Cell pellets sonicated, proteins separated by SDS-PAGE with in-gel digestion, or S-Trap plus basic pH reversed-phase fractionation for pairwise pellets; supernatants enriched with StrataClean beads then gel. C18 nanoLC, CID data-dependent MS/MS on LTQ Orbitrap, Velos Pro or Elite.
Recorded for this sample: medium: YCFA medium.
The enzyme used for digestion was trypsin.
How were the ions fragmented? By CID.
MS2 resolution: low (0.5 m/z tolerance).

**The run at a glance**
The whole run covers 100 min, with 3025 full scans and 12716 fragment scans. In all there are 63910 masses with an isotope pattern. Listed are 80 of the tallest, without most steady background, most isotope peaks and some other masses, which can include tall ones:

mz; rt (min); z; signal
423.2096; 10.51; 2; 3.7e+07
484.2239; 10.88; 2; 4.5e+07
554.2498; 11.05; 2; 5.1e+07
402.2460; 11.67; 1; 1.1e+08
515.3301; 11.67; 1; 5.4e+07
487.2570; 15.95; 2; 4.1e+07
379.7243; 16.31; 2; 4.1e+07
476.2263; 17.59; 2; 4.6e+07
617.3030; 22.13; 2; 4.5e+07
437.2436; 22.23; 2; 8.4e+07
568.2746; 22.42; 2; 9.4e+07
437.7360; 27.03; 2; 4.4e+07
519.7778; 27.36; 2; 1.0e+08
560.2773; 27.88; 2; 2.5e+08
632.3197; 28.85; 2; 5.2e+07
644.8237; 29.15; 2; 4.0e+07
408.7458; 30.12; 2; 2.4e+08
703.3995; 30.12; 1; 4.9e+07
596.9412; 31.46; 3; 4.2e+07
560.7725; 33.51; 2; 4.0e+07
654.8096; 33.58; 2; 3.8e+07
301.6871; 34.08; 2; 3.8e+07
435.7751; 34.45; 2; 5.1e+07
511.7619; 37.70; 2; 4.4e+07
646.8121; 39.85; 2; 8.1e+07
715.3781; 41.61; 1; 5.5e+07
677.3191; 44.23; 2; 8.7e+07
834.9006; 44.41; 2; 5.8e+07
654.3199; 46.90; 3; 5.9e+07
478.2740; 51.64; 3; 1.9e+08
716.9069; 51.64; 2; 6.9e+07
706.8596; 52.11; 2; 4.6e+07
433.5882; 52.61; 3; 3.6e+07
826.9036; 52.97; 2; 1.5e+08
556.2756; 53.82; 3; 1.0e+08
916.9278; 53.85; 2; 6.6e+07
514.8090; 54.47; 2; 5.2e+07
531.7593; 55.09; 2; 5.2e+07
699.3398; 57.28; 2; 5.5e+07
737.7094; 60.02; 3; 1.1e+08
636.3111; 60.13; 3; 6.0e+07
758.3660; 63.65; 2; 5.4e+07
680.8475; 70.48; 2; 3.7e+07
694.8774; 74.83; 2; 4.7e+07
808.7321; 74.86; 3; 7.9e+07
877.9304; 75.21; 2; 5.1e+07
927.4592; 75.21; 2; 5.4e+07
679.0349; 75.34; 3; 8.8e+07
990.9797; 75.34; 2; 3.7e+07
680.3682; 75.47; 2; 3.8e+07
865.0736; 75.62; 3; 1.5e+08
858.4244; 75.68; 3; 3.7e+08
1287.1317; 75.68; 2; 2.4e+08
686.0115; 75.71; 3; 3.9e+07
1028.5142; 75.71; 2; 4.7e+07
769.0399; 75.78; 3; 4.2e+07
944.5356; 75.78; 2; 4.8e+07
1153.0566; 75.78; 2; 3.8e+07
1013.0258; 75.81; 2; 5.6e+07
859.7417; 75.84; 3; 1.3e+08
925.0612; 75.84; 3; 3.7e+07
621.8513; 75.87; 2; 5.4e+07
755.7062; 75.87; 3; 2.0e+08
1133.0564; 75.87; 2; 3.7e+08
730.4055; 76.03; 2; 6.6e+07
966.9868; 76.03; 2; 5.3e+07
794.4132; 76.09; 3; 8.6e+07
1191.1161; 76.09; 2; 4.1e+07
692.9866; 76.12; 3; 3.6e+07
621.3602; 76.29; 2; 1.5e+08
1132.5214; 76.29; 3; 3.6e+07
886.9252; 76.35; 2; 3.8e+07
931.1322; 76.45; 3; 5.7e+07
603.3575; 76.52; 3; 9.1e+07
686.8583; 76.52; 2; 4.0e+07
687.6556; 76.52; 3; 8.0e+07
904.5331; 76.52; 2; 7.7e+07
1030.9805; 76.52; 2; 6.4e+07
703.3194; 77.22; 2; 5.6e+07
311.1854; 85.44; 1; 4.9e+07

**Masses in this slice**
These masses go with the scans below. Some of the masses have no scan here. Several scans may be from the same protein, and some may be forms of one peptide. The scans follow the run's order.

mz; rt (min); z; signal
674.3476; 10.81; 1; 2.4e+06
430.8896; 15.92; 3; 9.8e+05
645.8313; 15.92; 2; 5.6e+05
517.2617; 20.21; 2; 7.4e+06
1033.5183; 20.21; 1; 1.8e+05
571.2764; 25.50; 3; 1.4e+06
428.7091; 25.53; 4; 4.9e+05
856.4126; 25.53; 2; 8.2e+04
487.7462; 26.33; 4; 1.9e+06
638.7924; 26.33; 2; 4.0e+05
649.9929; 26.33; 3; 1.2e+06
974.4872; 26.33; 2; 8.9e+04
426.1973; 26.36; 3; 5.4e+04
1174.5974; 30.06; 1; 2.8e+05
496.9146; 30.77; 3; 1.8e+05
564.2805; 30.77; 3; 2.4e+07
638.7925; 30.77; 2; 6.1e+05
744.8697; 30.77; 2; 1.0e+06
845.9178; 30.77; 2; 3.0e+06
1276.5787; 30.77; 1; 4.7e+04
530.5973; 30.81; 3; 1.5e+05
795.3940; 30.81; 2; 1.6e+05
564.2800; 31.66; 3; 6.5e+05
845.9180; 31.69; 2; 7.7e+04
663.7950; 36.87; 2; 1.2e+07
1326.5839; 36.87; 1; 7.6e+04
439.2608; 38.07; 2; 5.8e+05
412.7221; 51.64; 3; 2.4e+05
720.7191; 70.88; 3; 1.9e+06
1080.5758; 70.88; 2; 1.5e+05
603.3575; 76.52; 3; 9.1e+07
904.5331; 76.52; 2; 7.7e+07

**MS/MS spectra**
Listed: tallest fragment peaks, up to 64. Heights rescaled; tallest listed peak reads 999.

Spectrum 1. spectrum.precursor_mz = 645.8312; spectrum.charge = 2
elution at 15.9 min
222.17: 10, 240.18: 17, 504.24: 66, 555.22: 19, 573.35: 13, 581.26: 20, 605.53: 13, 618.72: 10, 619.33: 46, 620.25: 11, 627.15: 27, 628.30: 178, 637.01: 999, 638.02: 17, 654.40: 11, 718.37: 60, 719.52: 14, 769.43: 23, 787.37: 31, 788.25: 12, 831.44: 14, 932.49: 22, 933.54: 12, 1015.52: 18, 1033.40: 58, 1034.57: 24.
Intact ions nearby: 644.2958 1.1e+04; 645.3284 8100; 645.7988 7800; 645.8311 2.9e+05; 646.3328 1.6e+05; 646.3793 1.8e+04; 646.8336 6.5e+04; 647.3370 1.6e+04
Interpretation: EKTTIVDGEGNK
How sure: 0.99
Assigned peaks:
| m/z | ion |
|---|---|
| 240.18 | b2-H2O |
| 504.24 | y5 |
| 573.35 | b5 |
| 619.33 | y6 |
| 620.25 | y6 isotope |
| 637.01 | prec-H2O++ |
| 654.40 | b6-H2O |
| 718.37 | y7 |
| 719.52 | y7 isotope |
| 769.43 | b7-H2O |
| 787.37 | b7 |
| 788.25 | b7 isotope |
| 932.49 | y9 |
| 933.54 | y9 isotope |
| 1015.52 | y10-H2O |
| 1033.40 | y10 |
| 1034.57 | y10 isotope |

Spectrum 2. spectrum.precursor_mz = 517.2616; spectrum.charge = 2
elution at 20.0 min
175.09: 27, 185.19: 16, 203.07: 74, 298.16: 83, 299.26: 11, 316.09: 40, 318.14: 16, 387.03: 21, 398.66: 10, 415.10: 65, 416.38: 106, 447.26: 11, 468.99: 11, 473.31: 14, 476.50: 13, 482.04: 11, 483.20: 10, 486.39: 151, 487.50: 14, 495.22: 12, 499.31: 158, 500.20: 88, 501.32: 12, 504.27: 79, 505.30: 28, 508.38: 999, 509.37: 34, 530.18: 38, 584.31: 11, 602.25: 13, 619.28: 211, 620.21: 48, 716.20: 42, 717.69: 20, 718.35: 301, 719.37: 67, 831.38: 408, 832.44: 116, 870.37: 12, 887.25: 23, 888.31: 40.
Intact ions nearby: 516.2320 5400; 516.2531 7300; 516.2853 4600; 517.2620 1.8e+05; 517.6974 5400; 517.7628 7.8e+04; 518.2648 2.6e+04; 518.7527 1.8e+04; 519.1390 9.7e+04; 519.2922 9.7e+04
Compared with scan 1, this peptide measures about 257.14 Da lighter. Recurring here: scan 1's y5, y6 and y7. Moved by the same mass: that scan's b5 to 316.09 (b3 here), b7 to 530.18 (b5 here).
Interpretation: TTIVDGEGNK
How sure: 0.99
Assigned peaks:
| m/z | ion |
|---|---|
| 175.09 | a2 |
| 203.07 | b2 |
| 298.16 | b3-H2O |
| 316.09 | b3 |
| 415.10 | b4 |
| 416.38 | y8++ |
| 504.27 | y5 |
| 505.30 | y5 isotope |
| 508.38 | prec-H2O++ |
| 530.18 | b5 |
| 619.28 | y6 |
| 620.21 | y6 isotope |
| 716.20 | b7 |
| 718.35 | y7 |
| 719.37 | y7 isotope |
| 831.38 | y8 |
| 832.44 | y8 isotope |
| 887.25 | b9 |

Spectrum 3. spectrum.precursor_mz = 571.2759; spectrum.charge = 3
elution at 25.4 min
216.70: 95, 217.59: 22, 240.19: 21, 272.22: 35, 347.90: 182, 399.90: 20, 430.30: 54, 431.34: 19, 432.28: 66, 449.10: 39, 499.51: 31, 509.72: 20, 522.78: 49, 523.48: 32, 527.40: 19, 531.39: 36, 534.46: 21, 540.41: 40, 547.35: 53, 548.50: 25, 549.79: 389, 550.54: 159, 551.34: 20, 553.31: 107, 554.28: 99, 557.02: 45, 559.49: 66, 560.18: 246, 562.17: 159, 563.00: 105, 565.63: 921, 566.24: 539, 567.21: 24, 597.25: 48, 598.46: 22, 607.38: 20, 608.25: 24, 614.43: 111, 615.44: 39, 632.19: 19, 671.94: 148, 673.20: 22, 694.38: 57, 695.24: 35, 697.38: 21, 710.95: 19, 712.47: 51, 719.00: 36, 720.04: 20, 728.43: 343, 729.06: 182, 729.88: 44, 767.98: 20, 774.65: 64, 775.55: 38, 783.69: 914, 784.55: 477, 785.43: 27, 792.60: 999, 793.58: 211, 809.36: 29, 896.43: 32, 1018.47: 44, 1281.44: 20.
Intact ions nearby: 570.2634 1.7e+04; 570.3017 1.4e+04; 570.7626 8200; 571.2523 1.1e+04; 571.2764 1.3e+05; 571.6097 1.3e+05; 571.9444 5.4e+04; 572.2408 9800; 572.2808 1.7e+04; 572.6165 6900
Interpretation: KQIEDTTSDFDREK
How sure: 0.99
Assigned peaks:
| m/z | ion |
|---|---|
| 216.70 | y3++ |
| 240.19 | b2-NH3 |
| 347.90 | y5++ |
| 432.28 | y3 |
| 509.72 | b9++ |
| 547.35 | y4 |
| 548.50 | y4 isotope |
| 549.79 | y9++ |
| 565.63 | prec-H2O+++ |
| 597.25 | b5-NH3 |
| 607.38 | y10++ |
| 614.43 | b5 |
| 615.44 | b5 isotope |
| 671.94 | y11++ |
| 694.38 | y5 |
| 697.38 | b6-H2O |
| 719.00 | b12++ |
| 728.43 | y12++ |
| 783.69 | b13++ |
| 792.60 | y13++ |
| 809.36 | y6 |
| 896.43 | y7 |
| 1018.47 | b9 |

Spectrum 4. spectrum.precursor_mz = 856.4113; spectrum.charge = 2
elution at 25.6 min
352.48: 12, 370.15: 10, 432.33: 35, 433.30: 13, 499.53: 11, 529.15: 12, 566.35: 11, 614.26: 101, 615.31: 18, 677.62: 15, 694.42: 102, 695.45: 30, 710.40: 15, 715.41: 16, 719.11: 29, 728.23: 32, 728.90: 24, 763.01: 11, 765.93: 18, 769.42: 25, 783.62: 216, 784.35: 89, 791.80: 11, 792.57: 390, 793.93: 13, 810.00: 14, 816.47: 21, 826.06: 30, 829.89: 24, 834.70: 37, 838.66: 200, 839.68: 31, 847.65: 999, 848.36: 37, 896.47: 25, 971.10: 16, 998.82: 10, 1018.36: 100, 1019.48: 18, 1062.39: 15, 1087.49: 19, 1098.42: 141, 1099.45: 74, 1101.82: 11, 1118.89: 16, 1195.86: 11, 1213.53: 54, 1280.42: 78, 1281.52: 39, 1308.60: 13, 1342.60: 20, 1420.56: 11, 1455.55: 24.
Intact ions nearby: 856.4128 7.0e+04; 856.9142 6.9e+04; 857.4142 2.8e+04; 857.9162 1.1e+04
The same neutral mass as scan 3, at another charge and at about the same time. Shared peaks include scan 3's b5, b9, y3, y5, y7, y12++ and y13++.
Interpretation: KQIEDTTSDFDREK
How sure: 0.99
Assigned peaks:
| m/z | ion |
|---|---|
| 432.33 | y3 |
| 433.30 | y3 isotope |
| 614.26 | b5 |
| 615.31 | b5 isotope |
| 694.42 | y5 |
| 695.45 | y5 isotope |
| 728.23 | y12++ |
| 783.62 | b13++ or y13-H2O++ |
| 792.57 | y13++ |
| 816.47 | b7 |
| 847.65 | prec-H2O++ |
| 896.47 | y7 |
| 1018.36 | b9 |
| 1019.48 | b9 isotope |
| 1098.42 | y9 |
| 1099.45 | y9 isotope |
| 1213.53 | y10 |
| 1280.42 | b11 |
| 1281.52 | b11 isotope |
| 1455.55 | y12 |

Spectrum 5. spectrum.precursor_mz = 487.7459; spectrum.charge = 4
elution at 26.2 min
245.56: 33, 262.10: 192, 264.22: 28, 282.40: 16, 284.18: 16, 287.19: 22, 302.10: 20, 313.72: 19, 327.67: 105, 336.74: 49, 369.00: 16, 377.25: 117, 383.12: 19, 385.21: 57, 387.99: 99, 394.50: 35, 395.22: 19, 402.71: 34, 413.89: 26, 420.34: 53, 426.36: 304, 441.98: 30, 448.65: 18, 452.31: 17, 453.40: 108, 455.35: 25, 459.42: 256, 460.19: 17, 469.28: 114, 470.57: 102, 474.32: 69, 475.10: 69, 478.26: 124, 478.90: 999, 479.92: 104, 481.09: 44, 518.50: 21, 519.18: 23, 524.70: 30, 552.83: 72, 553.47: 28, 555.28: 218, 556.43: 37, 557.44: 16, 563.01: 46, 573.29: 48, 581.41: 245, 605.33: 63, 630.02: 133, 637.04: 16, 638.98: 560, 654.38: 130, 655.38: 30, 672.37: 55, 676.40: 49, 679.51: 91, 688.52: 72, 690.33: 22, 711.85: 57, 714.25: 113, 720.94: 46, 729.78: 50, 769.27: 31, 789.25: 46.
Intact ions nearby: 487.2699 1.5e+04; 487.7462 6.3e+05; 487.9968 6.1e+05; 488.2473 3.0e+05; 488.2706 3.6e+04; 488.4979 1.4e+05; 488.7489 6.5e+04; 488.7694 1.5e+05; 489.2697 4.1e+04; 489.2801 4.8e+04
Interpretation: EKTTIVDGEGNKADIDSR
How sure: 0.99
Assigned peaks:
| m/z | ion |
|---|---|
| 262.10 | y2 |
| 377.25 | y3 |
| 387.99 | y11+++ |
| 426.36 | y12+++ |
| 459.42 | y13+++ |
| 478.26 | b9-H2O++ |
| 552.83 | y10++ |
| 555.28 | b5-H2O |
| 556.43 | b5-H2O isotope |
| 581.41 | y11++ |
| 605.33 | y5 |
| 630.02 | y12-H2O++ |
| 638.98 | y12++ |
| 654.38 | b6-H2O |
| 676.40 | y6 |
| 679.51 | y13-H2O++ |
| 688.52 | y13++ |

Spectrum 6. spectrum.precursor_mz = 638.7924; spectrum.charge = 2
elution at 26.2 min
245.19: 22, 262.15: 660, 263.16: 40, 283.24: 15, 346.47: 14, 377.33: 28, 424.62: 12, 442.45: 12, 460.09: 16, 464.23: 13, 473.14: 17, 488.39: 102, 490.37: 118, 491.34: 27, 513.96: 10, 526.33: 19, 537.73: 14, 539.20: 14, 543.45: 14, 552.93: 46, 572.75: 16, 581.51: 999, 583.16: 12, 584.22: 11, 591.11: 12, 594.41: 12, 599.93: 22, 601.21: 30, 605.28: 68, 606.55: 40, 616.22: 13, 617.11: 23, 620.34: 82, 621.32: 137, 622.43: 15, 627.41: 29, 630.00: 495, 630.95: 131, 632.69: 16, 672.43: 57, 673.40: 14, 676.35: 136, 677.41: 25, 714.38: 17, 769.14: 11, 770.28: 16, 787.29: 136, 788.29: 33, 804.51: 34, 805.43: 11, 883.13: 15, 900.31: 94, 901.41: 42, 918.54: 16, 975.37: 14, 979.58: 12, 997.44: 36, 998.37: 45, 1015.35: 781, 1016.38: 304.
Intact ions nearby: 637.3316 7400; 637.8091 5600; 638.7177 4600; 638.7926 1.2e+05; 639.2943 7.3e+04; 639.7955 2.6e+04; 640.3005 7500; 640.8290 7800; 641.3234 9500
Relative to scan 5, this peptide measures about 671.38 Da lighter. The two peak together, so the shorter may have broken off the longer in the ion source. The peaks in common include that scan's y2, y3, y5, y6, y10++ and y11++.
Interpretation: DGEGNKADIDSR
How sure: 0.99
Assigned peaks:
| m/z | ion |
|---|---|
| 245.19 | y2-NH3 |
| 262.15 | y2 |
| 377.33 | y3 |
| 488.39 | y9++ |
| 490.37 | y4 |
| 491.34 | y4 isotope |
| 552.93 | y10++ |
| 581.51 | y11++ |
| 601.21 | b6 |
| 605.28 | y5 |
| 630.00 | prec-H2O++ |
| 672.43 | b7 |
| 673.40 | b7 isotope |
| 676.35 | y6 |
| 677.41 | y6 isotope |
| 787.29 | b8 |
| 788.29 | b8 isotope |
| 804.51 | y7 |
| 805.43 | y7 isotope |
| 900.31 | b9 |
| 997.44 | b10-H2O |
| 998.37 | b10-NH3 |
| 1015.35 | b10 |
| 1016.38 | b10 isotope |

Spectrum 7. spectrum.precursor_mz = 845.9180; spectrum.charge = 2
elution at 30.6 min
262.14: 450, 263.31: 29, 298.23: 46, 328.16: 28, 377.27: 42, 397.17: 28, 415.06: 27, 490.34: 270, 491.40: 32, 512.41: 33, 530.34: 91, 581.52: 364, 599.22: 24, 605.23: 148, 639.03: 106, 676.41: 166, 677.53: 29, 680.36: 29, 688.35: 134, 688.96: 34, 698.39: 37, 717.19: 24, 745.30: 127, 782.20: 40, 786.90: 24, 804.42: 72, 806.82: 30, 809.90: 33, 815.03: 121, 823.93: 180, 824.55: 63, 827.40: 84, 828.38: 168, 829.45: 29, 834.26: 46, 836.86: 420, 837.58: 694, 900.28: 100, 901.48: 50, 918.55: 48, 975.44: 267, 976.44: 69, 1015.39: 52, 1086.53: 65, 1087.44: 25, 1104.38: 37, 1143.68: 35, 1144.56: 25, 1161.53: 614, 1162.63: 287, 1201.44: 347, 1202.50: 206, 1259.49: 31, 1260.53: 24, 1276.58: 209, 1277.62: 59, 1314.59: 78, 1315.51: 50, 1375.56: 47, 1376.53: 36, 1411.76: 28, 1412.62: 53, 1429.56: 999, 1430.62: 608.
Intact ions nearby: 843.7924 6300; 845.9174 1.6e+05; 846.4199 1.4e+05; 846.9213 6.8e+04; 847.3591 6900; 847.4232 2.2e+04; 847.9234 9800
Relative to scan 5, this peptide measures about 257.13 Da lighter. Recurring here: scan 5's y2, y3, y5, y6, y11++ and y12++.
Interpretation: TTIVDGEGNKADIDSR
How sure: 0.99
Assigned peaks:
| m/z | ion |
|---|---|
| 262.14 | y2 |
| 298.23 | b3-H2O |
| 377.27 | y3 |
| 397.17 | b4-H2O |
| 415.06 | b4 |
| 490.34 | y4 |
| 491.40 | y4 isotope |
| 512.41 | b5-H2O |
| 530.34 | b5 |
| 581.52 | y11++ |
| 605.23 | y5 |
| 639.03 | y12++ |
| 676.41 | y6 |
| 677.53 | y6 isotope |
| 688.35 | a7 or y13++ |
| 698.39 | b7-H2O |
| 745.30 | y14++ or a8 |
| 804.42 | y7 |
| 836.86 | prec-H2O++ |
| 918.55 | y8 |
| 975.44 | y9 |
| 976.44 | y9 isotope |
| 1015.39 | b10 |
| 1104.38 | y10 |
| 1161.53 | y11 |
| 1162.63 | y11 isotope |
| 1201.44 | b12 |
| 1202.50 | b12 isotope |
| 1259.49 | y12-NH3 |
| 1260.53 | y12-NH3 isotope |
| 1276.58 | y12 |
| 1277.62 | y12 isotope |
| 1314.59 | b13 |
| 1315.51 | b13 isotope |
| 1375.56 | y13 |
| 1376.53 | y13 isotope |
| 1411.76 | b14-H2O |
| 1412.62 | b14-NH3 |
| 1429.56 | b14 |
| 1430.62 | b14 isotope |

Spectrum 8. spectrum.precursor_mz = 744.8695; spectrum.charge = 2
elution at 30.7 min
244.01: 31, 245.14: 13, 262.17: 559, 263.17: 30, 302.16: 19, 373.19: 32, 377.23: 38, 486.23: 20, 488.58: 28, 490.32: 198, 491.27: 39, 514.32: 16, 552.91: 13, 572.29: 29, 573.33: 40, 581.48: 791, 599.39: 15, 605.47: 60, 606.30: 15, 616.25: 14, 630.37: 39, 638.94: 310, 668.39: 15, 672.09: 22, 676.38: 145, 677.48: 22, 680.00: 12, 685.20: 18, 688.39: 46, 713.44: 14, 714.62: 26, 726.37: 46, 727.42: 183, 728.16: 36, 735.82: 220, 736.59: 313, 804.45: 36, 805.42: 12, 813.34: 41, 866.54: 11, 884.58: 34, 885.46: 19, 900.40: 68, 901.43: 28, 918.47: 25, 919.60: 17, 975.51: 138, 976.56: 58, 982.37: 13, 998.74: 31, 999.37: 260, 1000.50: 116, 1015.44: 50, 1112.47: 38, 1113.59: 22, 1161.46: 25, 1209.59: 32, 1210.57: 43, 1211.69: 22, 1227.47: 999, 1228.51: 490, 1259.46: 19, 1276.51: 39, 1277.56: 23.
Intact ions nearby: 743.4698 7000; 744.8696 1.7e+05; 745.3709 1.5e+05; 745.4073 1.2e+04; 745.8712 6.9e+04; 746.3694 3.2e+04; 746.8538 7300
Compared with scan 7, this peptide measures about 202.10 Da lighter. The two peak together, so the shorter may have broken off the longer in the ion source. The peaks in common include scan 7's y6, y7, y8, y9, y11, y11++, y12 and y12++. Shifted by that mass: that scan's b10 to 813.34 (b8 here), b12 to 999.37 (b10 here), b13 to 1112.47 (b11 here), b14 to 1227.47 (b12 here).
Interpretation: IVDGEGNKADIDSR
How sure: 0.99
Assigned peaks:
| m/z | ion |
|---|---|
| 244.01 | y2-H2O |
| 262.17 | y2 |
| 377.23 | y3 |
| 490.32 | y4 |
| 491.27 | y4 isotope |
| 581.48 | y11++ |
| 638.94 | y12++ |
| 676.38 | y6 |
| 677.48 | y6 isotope |
| 688.39 | y13++ |
| 735.82 | prec-H2O++ |
| 804.45 | y7 |
| 805.42 | y7 isotope |
| 813.34 | b8 |
| 884.58 | b9 |
| 885.46 | b9 isotope |
| 900.40 | y8-H2O |
| 918.47 | y8 |
| 919.60 | y8 isotope |
| 975.51 | y9 |
| 976.56 | y9 isotope |
| 999.37 | b10 |
| 1000.50 | b10 isotope |
| 1112.47 | b11 |
| 1113.59 | b11 isotope |
| 1161.46 | y11 |
| 1209.59 | b12-H2O |
| 1210.57 | b12-NH3 |
| 1211.69 | b12-NH3 isotope |
| 1227.47 | b12 |
| 1228.51 | b12 isotope |
| 1276.51 | y12 |
| 1277.56 | y12 isotope |

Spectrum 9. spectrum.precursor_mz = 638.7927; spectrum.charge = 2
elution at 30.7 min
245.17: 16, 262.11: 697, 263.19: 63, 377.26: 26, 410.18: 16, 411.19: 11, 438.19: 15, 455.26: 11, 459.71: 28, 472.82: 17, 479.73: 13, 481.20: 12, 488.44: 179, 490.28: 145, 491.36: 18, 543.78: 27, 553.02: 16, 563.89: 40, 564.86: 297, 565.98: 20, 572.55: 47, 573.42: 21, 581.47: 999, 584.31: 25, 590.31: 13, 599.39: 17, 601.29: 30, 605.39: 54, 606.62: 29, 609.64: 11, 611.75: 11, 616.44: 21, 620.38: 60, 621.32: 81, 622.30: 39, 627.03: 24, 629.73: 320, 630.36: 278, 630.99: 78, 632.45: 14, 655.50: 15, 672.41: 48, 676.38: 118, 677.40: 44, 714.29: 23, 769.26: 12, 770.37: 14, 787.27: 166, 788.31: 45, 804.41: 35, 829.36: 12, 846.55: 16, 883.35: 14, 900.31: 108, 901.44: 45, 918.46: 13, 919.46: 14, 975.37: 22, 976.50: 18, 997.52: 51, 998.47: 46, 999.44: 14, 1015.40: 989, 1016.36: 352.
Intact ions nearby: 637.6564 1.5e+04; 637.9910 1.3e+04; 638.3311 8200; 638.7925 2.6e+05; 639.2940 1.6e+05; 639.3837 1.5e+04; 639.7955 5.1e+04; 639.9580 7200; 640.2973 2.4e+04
Same precursor as scan 6, but 4 min later. Shared peaks include that scan's y2, y3, y4, y5, y6, y7, y9++ and y11++.
Interpretation: DGEGNKADIDSR
How sure: 0.99
Assigned peaks:
| m/z | ion |
|---|---|
| 262.11 | y2 |
| 377.26 | y3 |
| 459.71 | y8++ |
| 488.44 | y9++ |
| 490.28 | y4 |
| 491.36 | y4 isotope |
| 581.47 | y11++ |
| 584.31 | b6-NH3 |
| 601.29 | b6 |
| 605.39 | y5 |
| 629.73 | prec-H2O++ |
| 672.41 | b7 |
| 676.38 | y6 |
| 677.40 | y6 isotope |
| 787.27 | b8 |
| 788.31 | b8 isotope |
| 804.41 | y7 |
| 900.31 | b9 |
| 975.37 | y9 |
| 976.50 | y9 isotope |
| 997.52 | b10-H2O |
| 1015.40 | b10 |
| 1016.36 | b10 isotope |

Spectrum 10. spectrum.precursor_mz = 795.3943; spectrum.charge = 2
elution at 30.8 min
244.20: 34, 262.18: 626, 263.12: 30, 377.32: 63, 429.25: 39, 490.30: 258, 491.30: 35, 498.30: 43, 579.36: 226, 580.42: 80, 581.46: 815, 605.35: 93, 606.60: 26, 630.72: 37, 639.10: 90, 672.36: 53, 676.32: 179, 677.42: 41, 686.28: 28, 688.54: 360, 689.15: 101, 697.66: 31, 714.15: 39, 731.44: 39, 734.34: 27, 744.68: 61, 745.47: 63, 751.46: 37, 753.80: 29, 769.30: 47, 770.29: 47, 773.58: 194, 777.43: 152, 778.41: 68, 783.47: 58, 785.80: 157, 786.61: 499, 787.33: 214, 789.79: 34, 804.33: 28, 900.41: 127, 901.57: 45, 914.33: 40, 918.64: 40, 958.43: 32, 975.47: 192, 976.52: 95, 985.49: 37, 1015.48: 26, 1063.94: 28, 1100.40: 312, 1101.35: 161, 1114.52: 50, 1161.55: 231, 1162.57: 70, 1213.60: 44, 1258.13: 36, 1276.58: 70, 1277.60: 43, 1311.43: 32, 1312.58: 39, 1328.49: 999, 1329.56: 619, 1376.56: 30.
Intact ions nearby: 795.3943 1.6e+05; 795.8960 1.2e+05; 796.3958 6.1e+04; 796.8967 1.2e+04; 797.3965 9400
Relative to scan 7, this peptide measures about 101.05 Da lighter. The peaks in common include scan 7's y5, y6, y7, y9, y11, y11++, y12 and y12++. Shifted by that mass: that scan's b5 to 429.25 (b4 here), b10 to 914.33 (b9 here), b12 to 1100.40 (b11 here), b13 to 1213.60 (b12 here), b14 to 1328.49 (b13 here).
Interpretation: TIVDGEGNKADIDSR
How sure: 0.99
Assigned peaks:
| m/z | ion |
|---|---|
| 244.20 | y2-H2O |
| 262.18 | y2 |
| 377.32 | y3 |
| 429.25 | b4 |
| 490.30 | y4 |
| 491.30 | y4 isotope |
| 581.46 | y11++ |
| 605.35 | y5 |
| 639.10 | y12++ |
| 672.36 | b7 |
| 676.32 | y6 |
| 677.42 | y6 isotope |
| 688.54 | y13++ |
| 769.30 | b8-NH3 |
| 786.61 | prec-H2O++ |
| 804.33 | y7 |
| 900.41 | y8-H2O |
| 901.57 | y8-H2O isotope |
| 914.33 | b9 |
| 958.43 | y9-NH3 |
| 975.47 | y9 |
| 976.52 | y9 isotope |
| 985.49 | b10 |
| 1100.40 | b11 |
| 1101.35 | b11 isotope |
| 1161.55 | y11 |
| 1162.57 | y11 isotope |
| 1213.60 | b12 |
| 1276.58 | y12 |
| 1277.60 | y12 isotope |
| 1328.49 | b13 |
| 1329.56 | b13 isotope |

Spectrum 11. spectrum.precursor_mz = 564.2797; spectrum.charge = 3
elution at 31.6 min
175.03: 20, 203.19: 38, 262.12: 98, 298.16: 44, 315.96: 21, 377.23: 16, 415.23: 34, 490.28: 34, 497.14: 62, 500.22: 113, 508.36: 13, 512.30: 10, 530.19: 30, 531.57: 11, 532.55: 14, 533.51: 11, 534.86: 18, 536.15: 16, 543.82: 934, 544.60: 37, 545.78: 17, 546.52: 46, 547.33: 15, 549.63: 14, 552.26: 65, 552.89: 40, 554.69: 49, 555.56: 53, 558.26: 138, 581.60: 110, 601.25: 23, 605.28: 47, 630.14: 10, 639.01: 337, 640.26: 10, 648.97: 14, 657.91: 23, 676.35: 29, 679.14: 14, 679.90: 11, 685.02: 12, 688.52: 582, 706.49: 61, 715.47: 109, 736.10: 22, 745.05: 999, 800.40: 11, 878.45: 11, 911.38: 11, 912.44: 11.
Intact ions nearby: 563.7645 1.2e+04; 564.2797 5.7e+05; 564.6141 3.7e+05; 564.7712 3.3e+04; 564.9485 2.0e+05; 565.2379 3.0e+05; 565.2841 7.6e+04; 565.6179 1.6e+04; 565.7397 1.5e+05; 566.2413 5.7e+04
The same neutral mass as scan 7, in a different charge state. Shared peaks include that scan's b4, b5, y2, y4, y5, y6, y11++ and y12++.
Interpretation: TTIVDGEGNKADIDSR
How sure: 0.99
Assigned peaks:
| m/z | ion |
|---|---|
| 203.19 | b2 |
| 262.12 | y2 |
| 298.16 | b3-H2O |
| 415.23 | b4 |
| 490.28 | y4 |
| 500.22 | b10-NH3++ |
| 530.19 | b5 |
| 543.82 | b11++ |
| 552.89 | y10++ |
| 558.26 | prec-H2O+++ |
| 581.60 | y11++ |
| 601.25 | b12++ |
| 605.28 | y5 |
| 639.01 | y12++ |
| 657.91 | b13++ |
| 676.35 | y6 |
| 688.52 | y13++ |
| 706.49 | b14-H2O++ |
| 715.47 | b14++ |
| 745.05 | y14++ |

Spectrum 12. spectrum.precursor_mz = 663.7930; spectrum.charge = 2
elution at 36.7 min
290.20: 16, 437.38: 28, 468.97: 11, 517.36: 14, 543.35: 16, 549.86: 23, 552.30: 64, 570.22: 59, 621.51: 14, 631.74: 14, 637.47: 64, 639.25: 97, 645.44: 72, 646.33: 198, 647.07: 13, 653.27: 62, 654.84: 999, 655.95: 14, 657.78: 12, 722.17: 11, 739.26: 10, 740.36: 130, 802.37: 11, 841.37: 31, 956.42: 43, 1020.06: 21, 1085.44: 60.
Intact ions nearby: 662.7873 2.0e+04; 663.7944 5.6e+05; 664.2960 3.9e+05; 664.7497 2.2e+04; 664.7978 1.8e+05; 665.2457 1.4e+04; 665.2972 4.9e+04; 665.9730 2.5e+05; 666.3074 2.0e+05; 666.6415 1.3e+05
Interpretation: QIEDTTSDFDR
How sure: 0.99
Assigned peaks:
| m/z | ion |
|---|---|
| 290.20 | y2 |
| 437.38 | y3 |
| 552.30 | y4 |
| 570.22 | b5-NH3 |
| 639.25 | y5 |
| 654.84 | prec-H2O++ |
| 740.36 | y6 |
| 841.37 | y7 |
| 956.42 | y8 |
| 1085.44 | y9 |

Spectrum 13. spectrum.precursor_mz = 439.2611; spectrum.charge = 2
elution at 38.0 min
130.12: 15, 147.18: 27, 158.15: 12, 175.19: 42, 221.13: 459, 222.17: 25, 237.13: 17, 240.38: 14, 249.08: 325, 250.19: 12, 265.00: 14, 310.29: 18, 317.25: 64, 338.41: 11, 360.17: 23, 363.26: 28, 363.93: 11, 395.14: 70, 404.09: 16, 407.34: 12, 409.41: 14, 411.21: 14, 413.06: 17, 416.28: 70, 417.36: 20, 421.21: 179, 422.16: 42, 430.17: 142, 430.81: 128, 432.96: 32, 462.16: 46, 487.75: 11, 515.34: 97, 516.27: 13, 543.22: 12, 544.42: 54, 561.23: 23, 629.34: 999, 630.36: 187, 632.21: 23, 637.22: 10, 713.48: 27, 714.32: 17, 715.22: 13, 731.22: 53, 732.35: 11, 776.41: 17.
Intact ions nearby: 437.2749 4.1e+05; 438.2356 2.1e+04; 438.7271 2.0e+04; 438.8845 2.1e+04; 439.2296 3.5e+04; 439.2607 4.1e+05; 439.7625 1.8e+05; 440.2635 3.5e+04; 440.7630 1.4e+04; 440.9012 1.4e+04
Interpretation: TFNVVAVK
How sure: 0.99
Assigned peaks:
| m/z | ion |
|---|---|
| 147.18 | y1 |
| 221.13 | a2 |
| 249.08 | b2 |
| 317.25 | y3 |
| 363.26 | b3 |
| 416.28 | y4 |
| 417.36 | y4 isotope |
| 430.17 | prec-H2O++ |
| 462.16 | b4 |
| 515.34 | y5 |
| 516.27 | y5 isotope |
| 561.23 | b5 |
| 629.34 | y6 |
| 630.36 | y6 isotope |
| 632.21 | b6 |
| 713.48 | b7-H2O |
| 731.22 | b7 |
| 732.35 | b7 isotope |

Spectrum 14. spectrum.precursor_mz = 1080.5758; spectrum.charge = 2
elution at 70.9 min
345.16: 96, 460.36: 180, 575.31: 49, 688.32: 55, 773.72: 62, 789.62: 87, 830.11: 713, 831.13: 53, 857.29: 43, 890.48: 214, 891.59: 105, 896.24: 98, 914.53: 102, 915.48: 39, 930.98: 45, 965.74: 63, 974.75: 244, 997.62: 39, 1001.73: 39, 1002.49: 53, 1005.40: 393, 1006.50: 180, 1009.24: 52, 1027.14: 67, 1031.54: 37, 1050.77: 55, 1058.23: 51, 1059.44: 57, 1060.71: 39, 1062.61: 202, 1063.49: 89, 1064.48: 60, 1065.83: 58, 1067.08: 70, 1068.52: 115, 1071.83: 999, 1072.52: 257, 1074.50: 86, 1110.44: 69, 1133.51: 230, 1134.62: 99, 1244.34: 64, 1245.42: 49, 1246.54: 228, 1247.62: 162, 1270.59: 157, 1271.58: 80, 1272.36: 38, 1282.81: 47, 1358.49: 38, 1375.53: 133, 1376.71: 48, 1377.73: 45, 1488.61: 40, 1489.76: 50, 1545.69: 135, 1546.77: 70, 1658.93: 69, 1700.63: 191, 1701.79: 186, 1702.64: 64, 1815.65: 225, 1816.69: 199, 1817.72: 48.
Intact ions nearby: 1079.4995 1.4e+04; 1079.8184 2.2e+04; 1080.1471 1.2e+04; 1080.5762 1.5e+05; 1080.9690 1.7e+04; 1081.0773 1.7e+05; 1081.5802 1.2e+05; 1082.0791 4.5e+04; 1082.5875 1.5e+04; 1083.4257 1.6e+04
Interpretation: VISSDLGLELKDTTLDDLGR
How sure: 0.99
Assigned peaks:
| m/z | ion |
|---|---|
| 345.16 | y3 |
| 460.36 | y4 |
| 575.31 | y5 |
| 688.32 | y6 |
| 789.62 | y7 |
| 830.11 | y15++ |
| 890.48 | y8 |
| 891.59 | y8 isotope |
| 896.24 | b9-H2O |
| 914.53 | b9 |
| 915.48 | b9 isotope |
| 930.98 | y17++ |
| 974.75 | y18++ |
| 1005.40 | y9 |
| 1006.50 | y9 isotope |
| 1071.83 | prec-H2O++ |
| 1133.51 | y10 |
| 1134.62 | y10 isotope |
| 1246.54 | y11 |
| 1247.62 | y11 isotope |
| 1270.59 | b12 |
| 1271.58 | b12 isotope |
| 1358.49 | y12-NH3 |
| 1375.53 | y12 |
| 1376.71 | y12 isotope |
| 1488.61 | y13 |
| 1545.69 | y14 |
| 1546.77 | y14 isotope |
| 1658.93 | y15 |
| 1700.63 | b16 |
| 1701.79 | b16 isotope |
| 1815.65 | b17 |
| 1816.69 | b17 isotope |

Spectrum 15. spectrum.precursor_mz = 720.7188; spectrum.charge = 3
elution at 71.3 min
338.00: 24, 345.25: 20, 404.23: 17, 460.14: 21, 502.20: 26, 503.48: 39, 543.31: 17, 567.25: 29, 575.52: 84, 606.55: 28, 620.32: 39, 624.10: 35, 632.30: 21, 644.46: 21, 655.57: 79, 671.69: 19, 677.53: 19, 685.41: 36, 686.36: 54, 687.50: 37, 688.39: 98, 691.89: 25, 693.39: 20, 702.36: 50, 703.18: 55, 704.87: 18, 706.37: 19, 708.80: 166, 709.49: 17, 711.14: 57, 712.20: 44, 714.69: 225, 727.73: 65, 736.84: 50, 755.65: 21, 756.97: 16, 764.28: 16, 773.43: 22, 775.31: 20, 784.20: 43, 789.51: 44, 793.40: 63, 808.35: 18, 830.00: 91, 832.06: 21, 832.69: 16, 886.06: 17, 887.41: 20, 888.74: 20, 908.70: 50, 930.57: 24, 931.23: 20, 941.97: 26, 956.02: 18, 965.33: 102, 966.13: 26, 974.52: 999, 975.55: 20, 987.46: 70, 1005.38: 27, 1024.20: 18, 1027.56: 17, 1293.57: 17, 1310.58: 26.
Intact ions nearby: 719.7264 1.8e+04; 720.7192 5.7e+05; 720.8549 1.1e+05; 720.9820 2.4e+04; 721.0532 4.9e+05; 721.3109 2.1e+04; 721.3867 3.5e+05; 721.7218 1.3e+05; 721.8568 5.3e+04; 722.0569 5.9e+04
The same neutral mass as scan 14, in a different charge state and at about the same time. The peaks in common include that scan's y3, y5, y6, y7, y15++, y17++ and y18++.
Interpretation: VISSDLGLELKDTTLDDLGR
How sure: 0.99
Assigned peaks:
| m/z | ion |
|---|---|
| 345.25 | y3 |
| 502.20 | b5 |
| 503.48 | y9++ |
| 575.52 | y5 |
| 624.10 | y11++ |
| 686.36 | b13++ |
| 688.39 | y6 |
| 714.69 | prec-H2O+++ |
| 773.43 | y14++ |
| 789.51 | y7 |
| 830.00 | y15++ |
| 908.70 | b17++ |
| 931.23 | y17++ |
| 965.33 | b18++ |
| 974.52 | y18++ |
| 987.46 | y9-H2O |

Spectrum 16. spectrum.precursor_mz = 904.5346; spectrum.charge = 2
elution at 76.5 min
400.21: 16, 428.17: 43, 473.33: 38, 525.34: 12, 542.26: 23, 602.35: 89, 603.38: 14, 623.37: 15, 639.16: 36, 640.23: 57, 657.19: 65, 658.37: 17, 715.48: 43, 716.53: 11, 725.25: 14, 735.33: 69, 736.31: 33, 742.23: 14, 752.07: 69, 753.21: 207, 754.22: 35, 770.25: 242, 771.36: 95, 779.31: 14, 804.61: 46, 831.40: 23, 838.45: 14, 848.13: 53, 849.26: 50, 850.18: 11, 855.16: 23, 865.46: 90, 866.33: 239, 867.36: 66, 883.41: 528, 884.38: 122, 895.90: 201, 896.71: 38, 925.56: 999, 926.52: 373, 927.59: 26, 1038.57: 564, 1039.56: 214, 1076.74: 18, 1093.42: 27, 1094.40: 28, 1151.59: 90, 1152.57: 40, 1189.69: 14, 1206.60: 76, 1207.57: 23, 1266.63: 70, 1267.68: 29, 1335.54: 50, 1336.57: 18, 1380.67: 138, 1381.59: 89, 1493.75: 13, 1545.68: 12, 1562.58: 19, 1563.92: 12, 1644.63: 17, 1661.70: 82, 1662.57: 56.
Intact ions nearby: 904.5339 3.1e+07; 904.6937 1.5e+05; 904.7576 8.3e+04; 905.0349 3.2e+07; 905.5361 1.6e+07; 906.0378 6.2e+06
Interpretation: ISNINDILPLLEQVVK
How sure: 0.99
Assigned peaks:
| m/z | ion |
|---|---|
| 428.17 | b4 |
| 473.33 | y4 |
| 542.26 | b5 |
| 602.35 | y5 |
| 603.38 | y5 isotope |
| 639.16 | b6-H2O |
| 640.23 | b6-NH3 |
| 657.19 | b6 |
| 658.37 | b6 isotope |
| 715.48 | y6 |
| 716.53 | y6 isotope |
| 753.21 | b7-NH3 |
| 754.22 | b7-NH3 isotope |
| 770.25 | b7 |
| 771.36 | b7 isotope |
| 804.61 | y14++ |
| 848.13 | y15++ |
| 865.46 | b8-H2O |
| 866.33 | b8-NH3 |
| 867.36 | b8-NH3 isotope |
| 883.41 | b8 |
| 884.38 | b8 isotope |
| 925.56 | y8 |
| 926.52 | y8 isotope |
| 1038.57 | y9 |
| 1039.56 | y9 isotope |
| 1093.42 | b10 |
| 1151.59 | y10 |
| 1152.57 | y10 isotope |
| 1206.60 | b11 |
| 1207.57 | b11 isotope |
| 1266.63 | y11 |
| 1267.68 | y11 isotope |
| 1335.54 | b12 |
| 1336.57 | b12 isotope |
| 1380.67 | y12 |
| 1381.59 | y12 isotope |
| 1661.70 | b15 |
| 1662.57 | b15 isotope |

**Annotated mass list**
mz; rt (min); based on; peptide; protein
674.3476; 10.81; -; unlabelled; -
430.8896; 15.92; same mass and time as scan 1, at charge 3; EKTTIVDGEGNK; groEL
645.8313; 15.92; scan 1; EKTTIVDGEGNK; groEL
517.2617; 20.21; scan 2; TTIVDGEGNK; groEL
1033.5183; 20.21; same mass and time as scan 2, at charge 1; TTIVDGEGNK; groEL
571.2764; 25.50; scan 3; KQIEDTTSDFDREK; groEL
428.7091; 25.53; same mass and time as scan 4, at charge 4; KQIEDTTSDFDREK; groEL
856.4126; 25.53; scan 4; KQIEDTTSDFDREK; groEL
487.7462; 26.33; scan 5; EKTTIVDGEGNKADIDSR; groEL
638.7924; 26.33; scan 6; DGEGNKADIDSR; groEL
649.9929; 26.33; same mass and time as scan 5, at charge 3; EKTTIVDGEGNKADIDSR; groEL
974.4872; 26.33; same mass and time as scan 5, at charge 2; EKTTIVDGEGNKADIDSR; groEL
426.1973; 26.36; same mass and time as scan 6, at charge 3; DGEGNKADIDSR; groEL
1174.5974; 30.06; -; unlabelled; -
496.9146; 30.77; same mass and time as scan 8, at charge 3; IVDGEGNKADIDSR; groEL
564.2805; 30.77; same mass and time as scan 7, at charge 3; TTIVDGEGNKADIDSR; groEL
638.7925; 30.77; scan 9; DGEGNKADIDSR; groEL
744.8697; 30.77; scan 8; IVDGEGNKADIDSR; groEL
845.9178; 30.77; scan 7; TTIVDGEGNKADIDSR; groEL
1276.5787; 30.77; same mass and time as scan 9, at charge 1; DGEGNKADIDSR; groEL
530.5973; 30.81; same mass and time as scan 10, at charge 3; TIVDGEGNKADIDSR; groEL
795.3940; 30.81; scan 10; TIVDGEGNKADIDSR; groEL
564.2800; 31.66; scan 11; TTIVDGEGNKADIDSR; groEL
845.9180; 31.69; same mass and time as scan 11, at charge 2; TTIVDGEGNKADIDSR; groEL
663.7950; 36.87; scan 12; QIEDTTSDFDR; groEL
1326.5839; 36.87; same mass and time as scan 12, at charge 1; QIEDTTSDFDR; groEL
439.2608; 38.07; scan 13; TFNVVAVK; groEL
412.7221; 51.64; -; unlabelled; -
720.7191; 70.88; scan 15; VISSDLGLELKDTTLDDLGR; groEL
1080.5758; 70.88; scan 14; VISSDLGLELKDTTLDDLGR; groEL
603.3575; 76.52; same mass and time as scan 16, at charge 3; ISNINDILPLLEQVVK; groEL
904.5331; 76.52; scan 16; ISNINDILPLLEQVVK; groEL

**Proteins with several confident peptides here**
- Scans 1, 2, 3, 4, 5, 6, 7, 8, 9, 10, 11, 12, 13, 14, 15 and 16: 12 peptides of Chaperonin GroEL (groEL, A0A1M5YVS5, Butyrivibrio fibrisolvens). These scans cover residues 225-240, 268-275, 298-317, 326-343 and 349-362 of its 538 residues.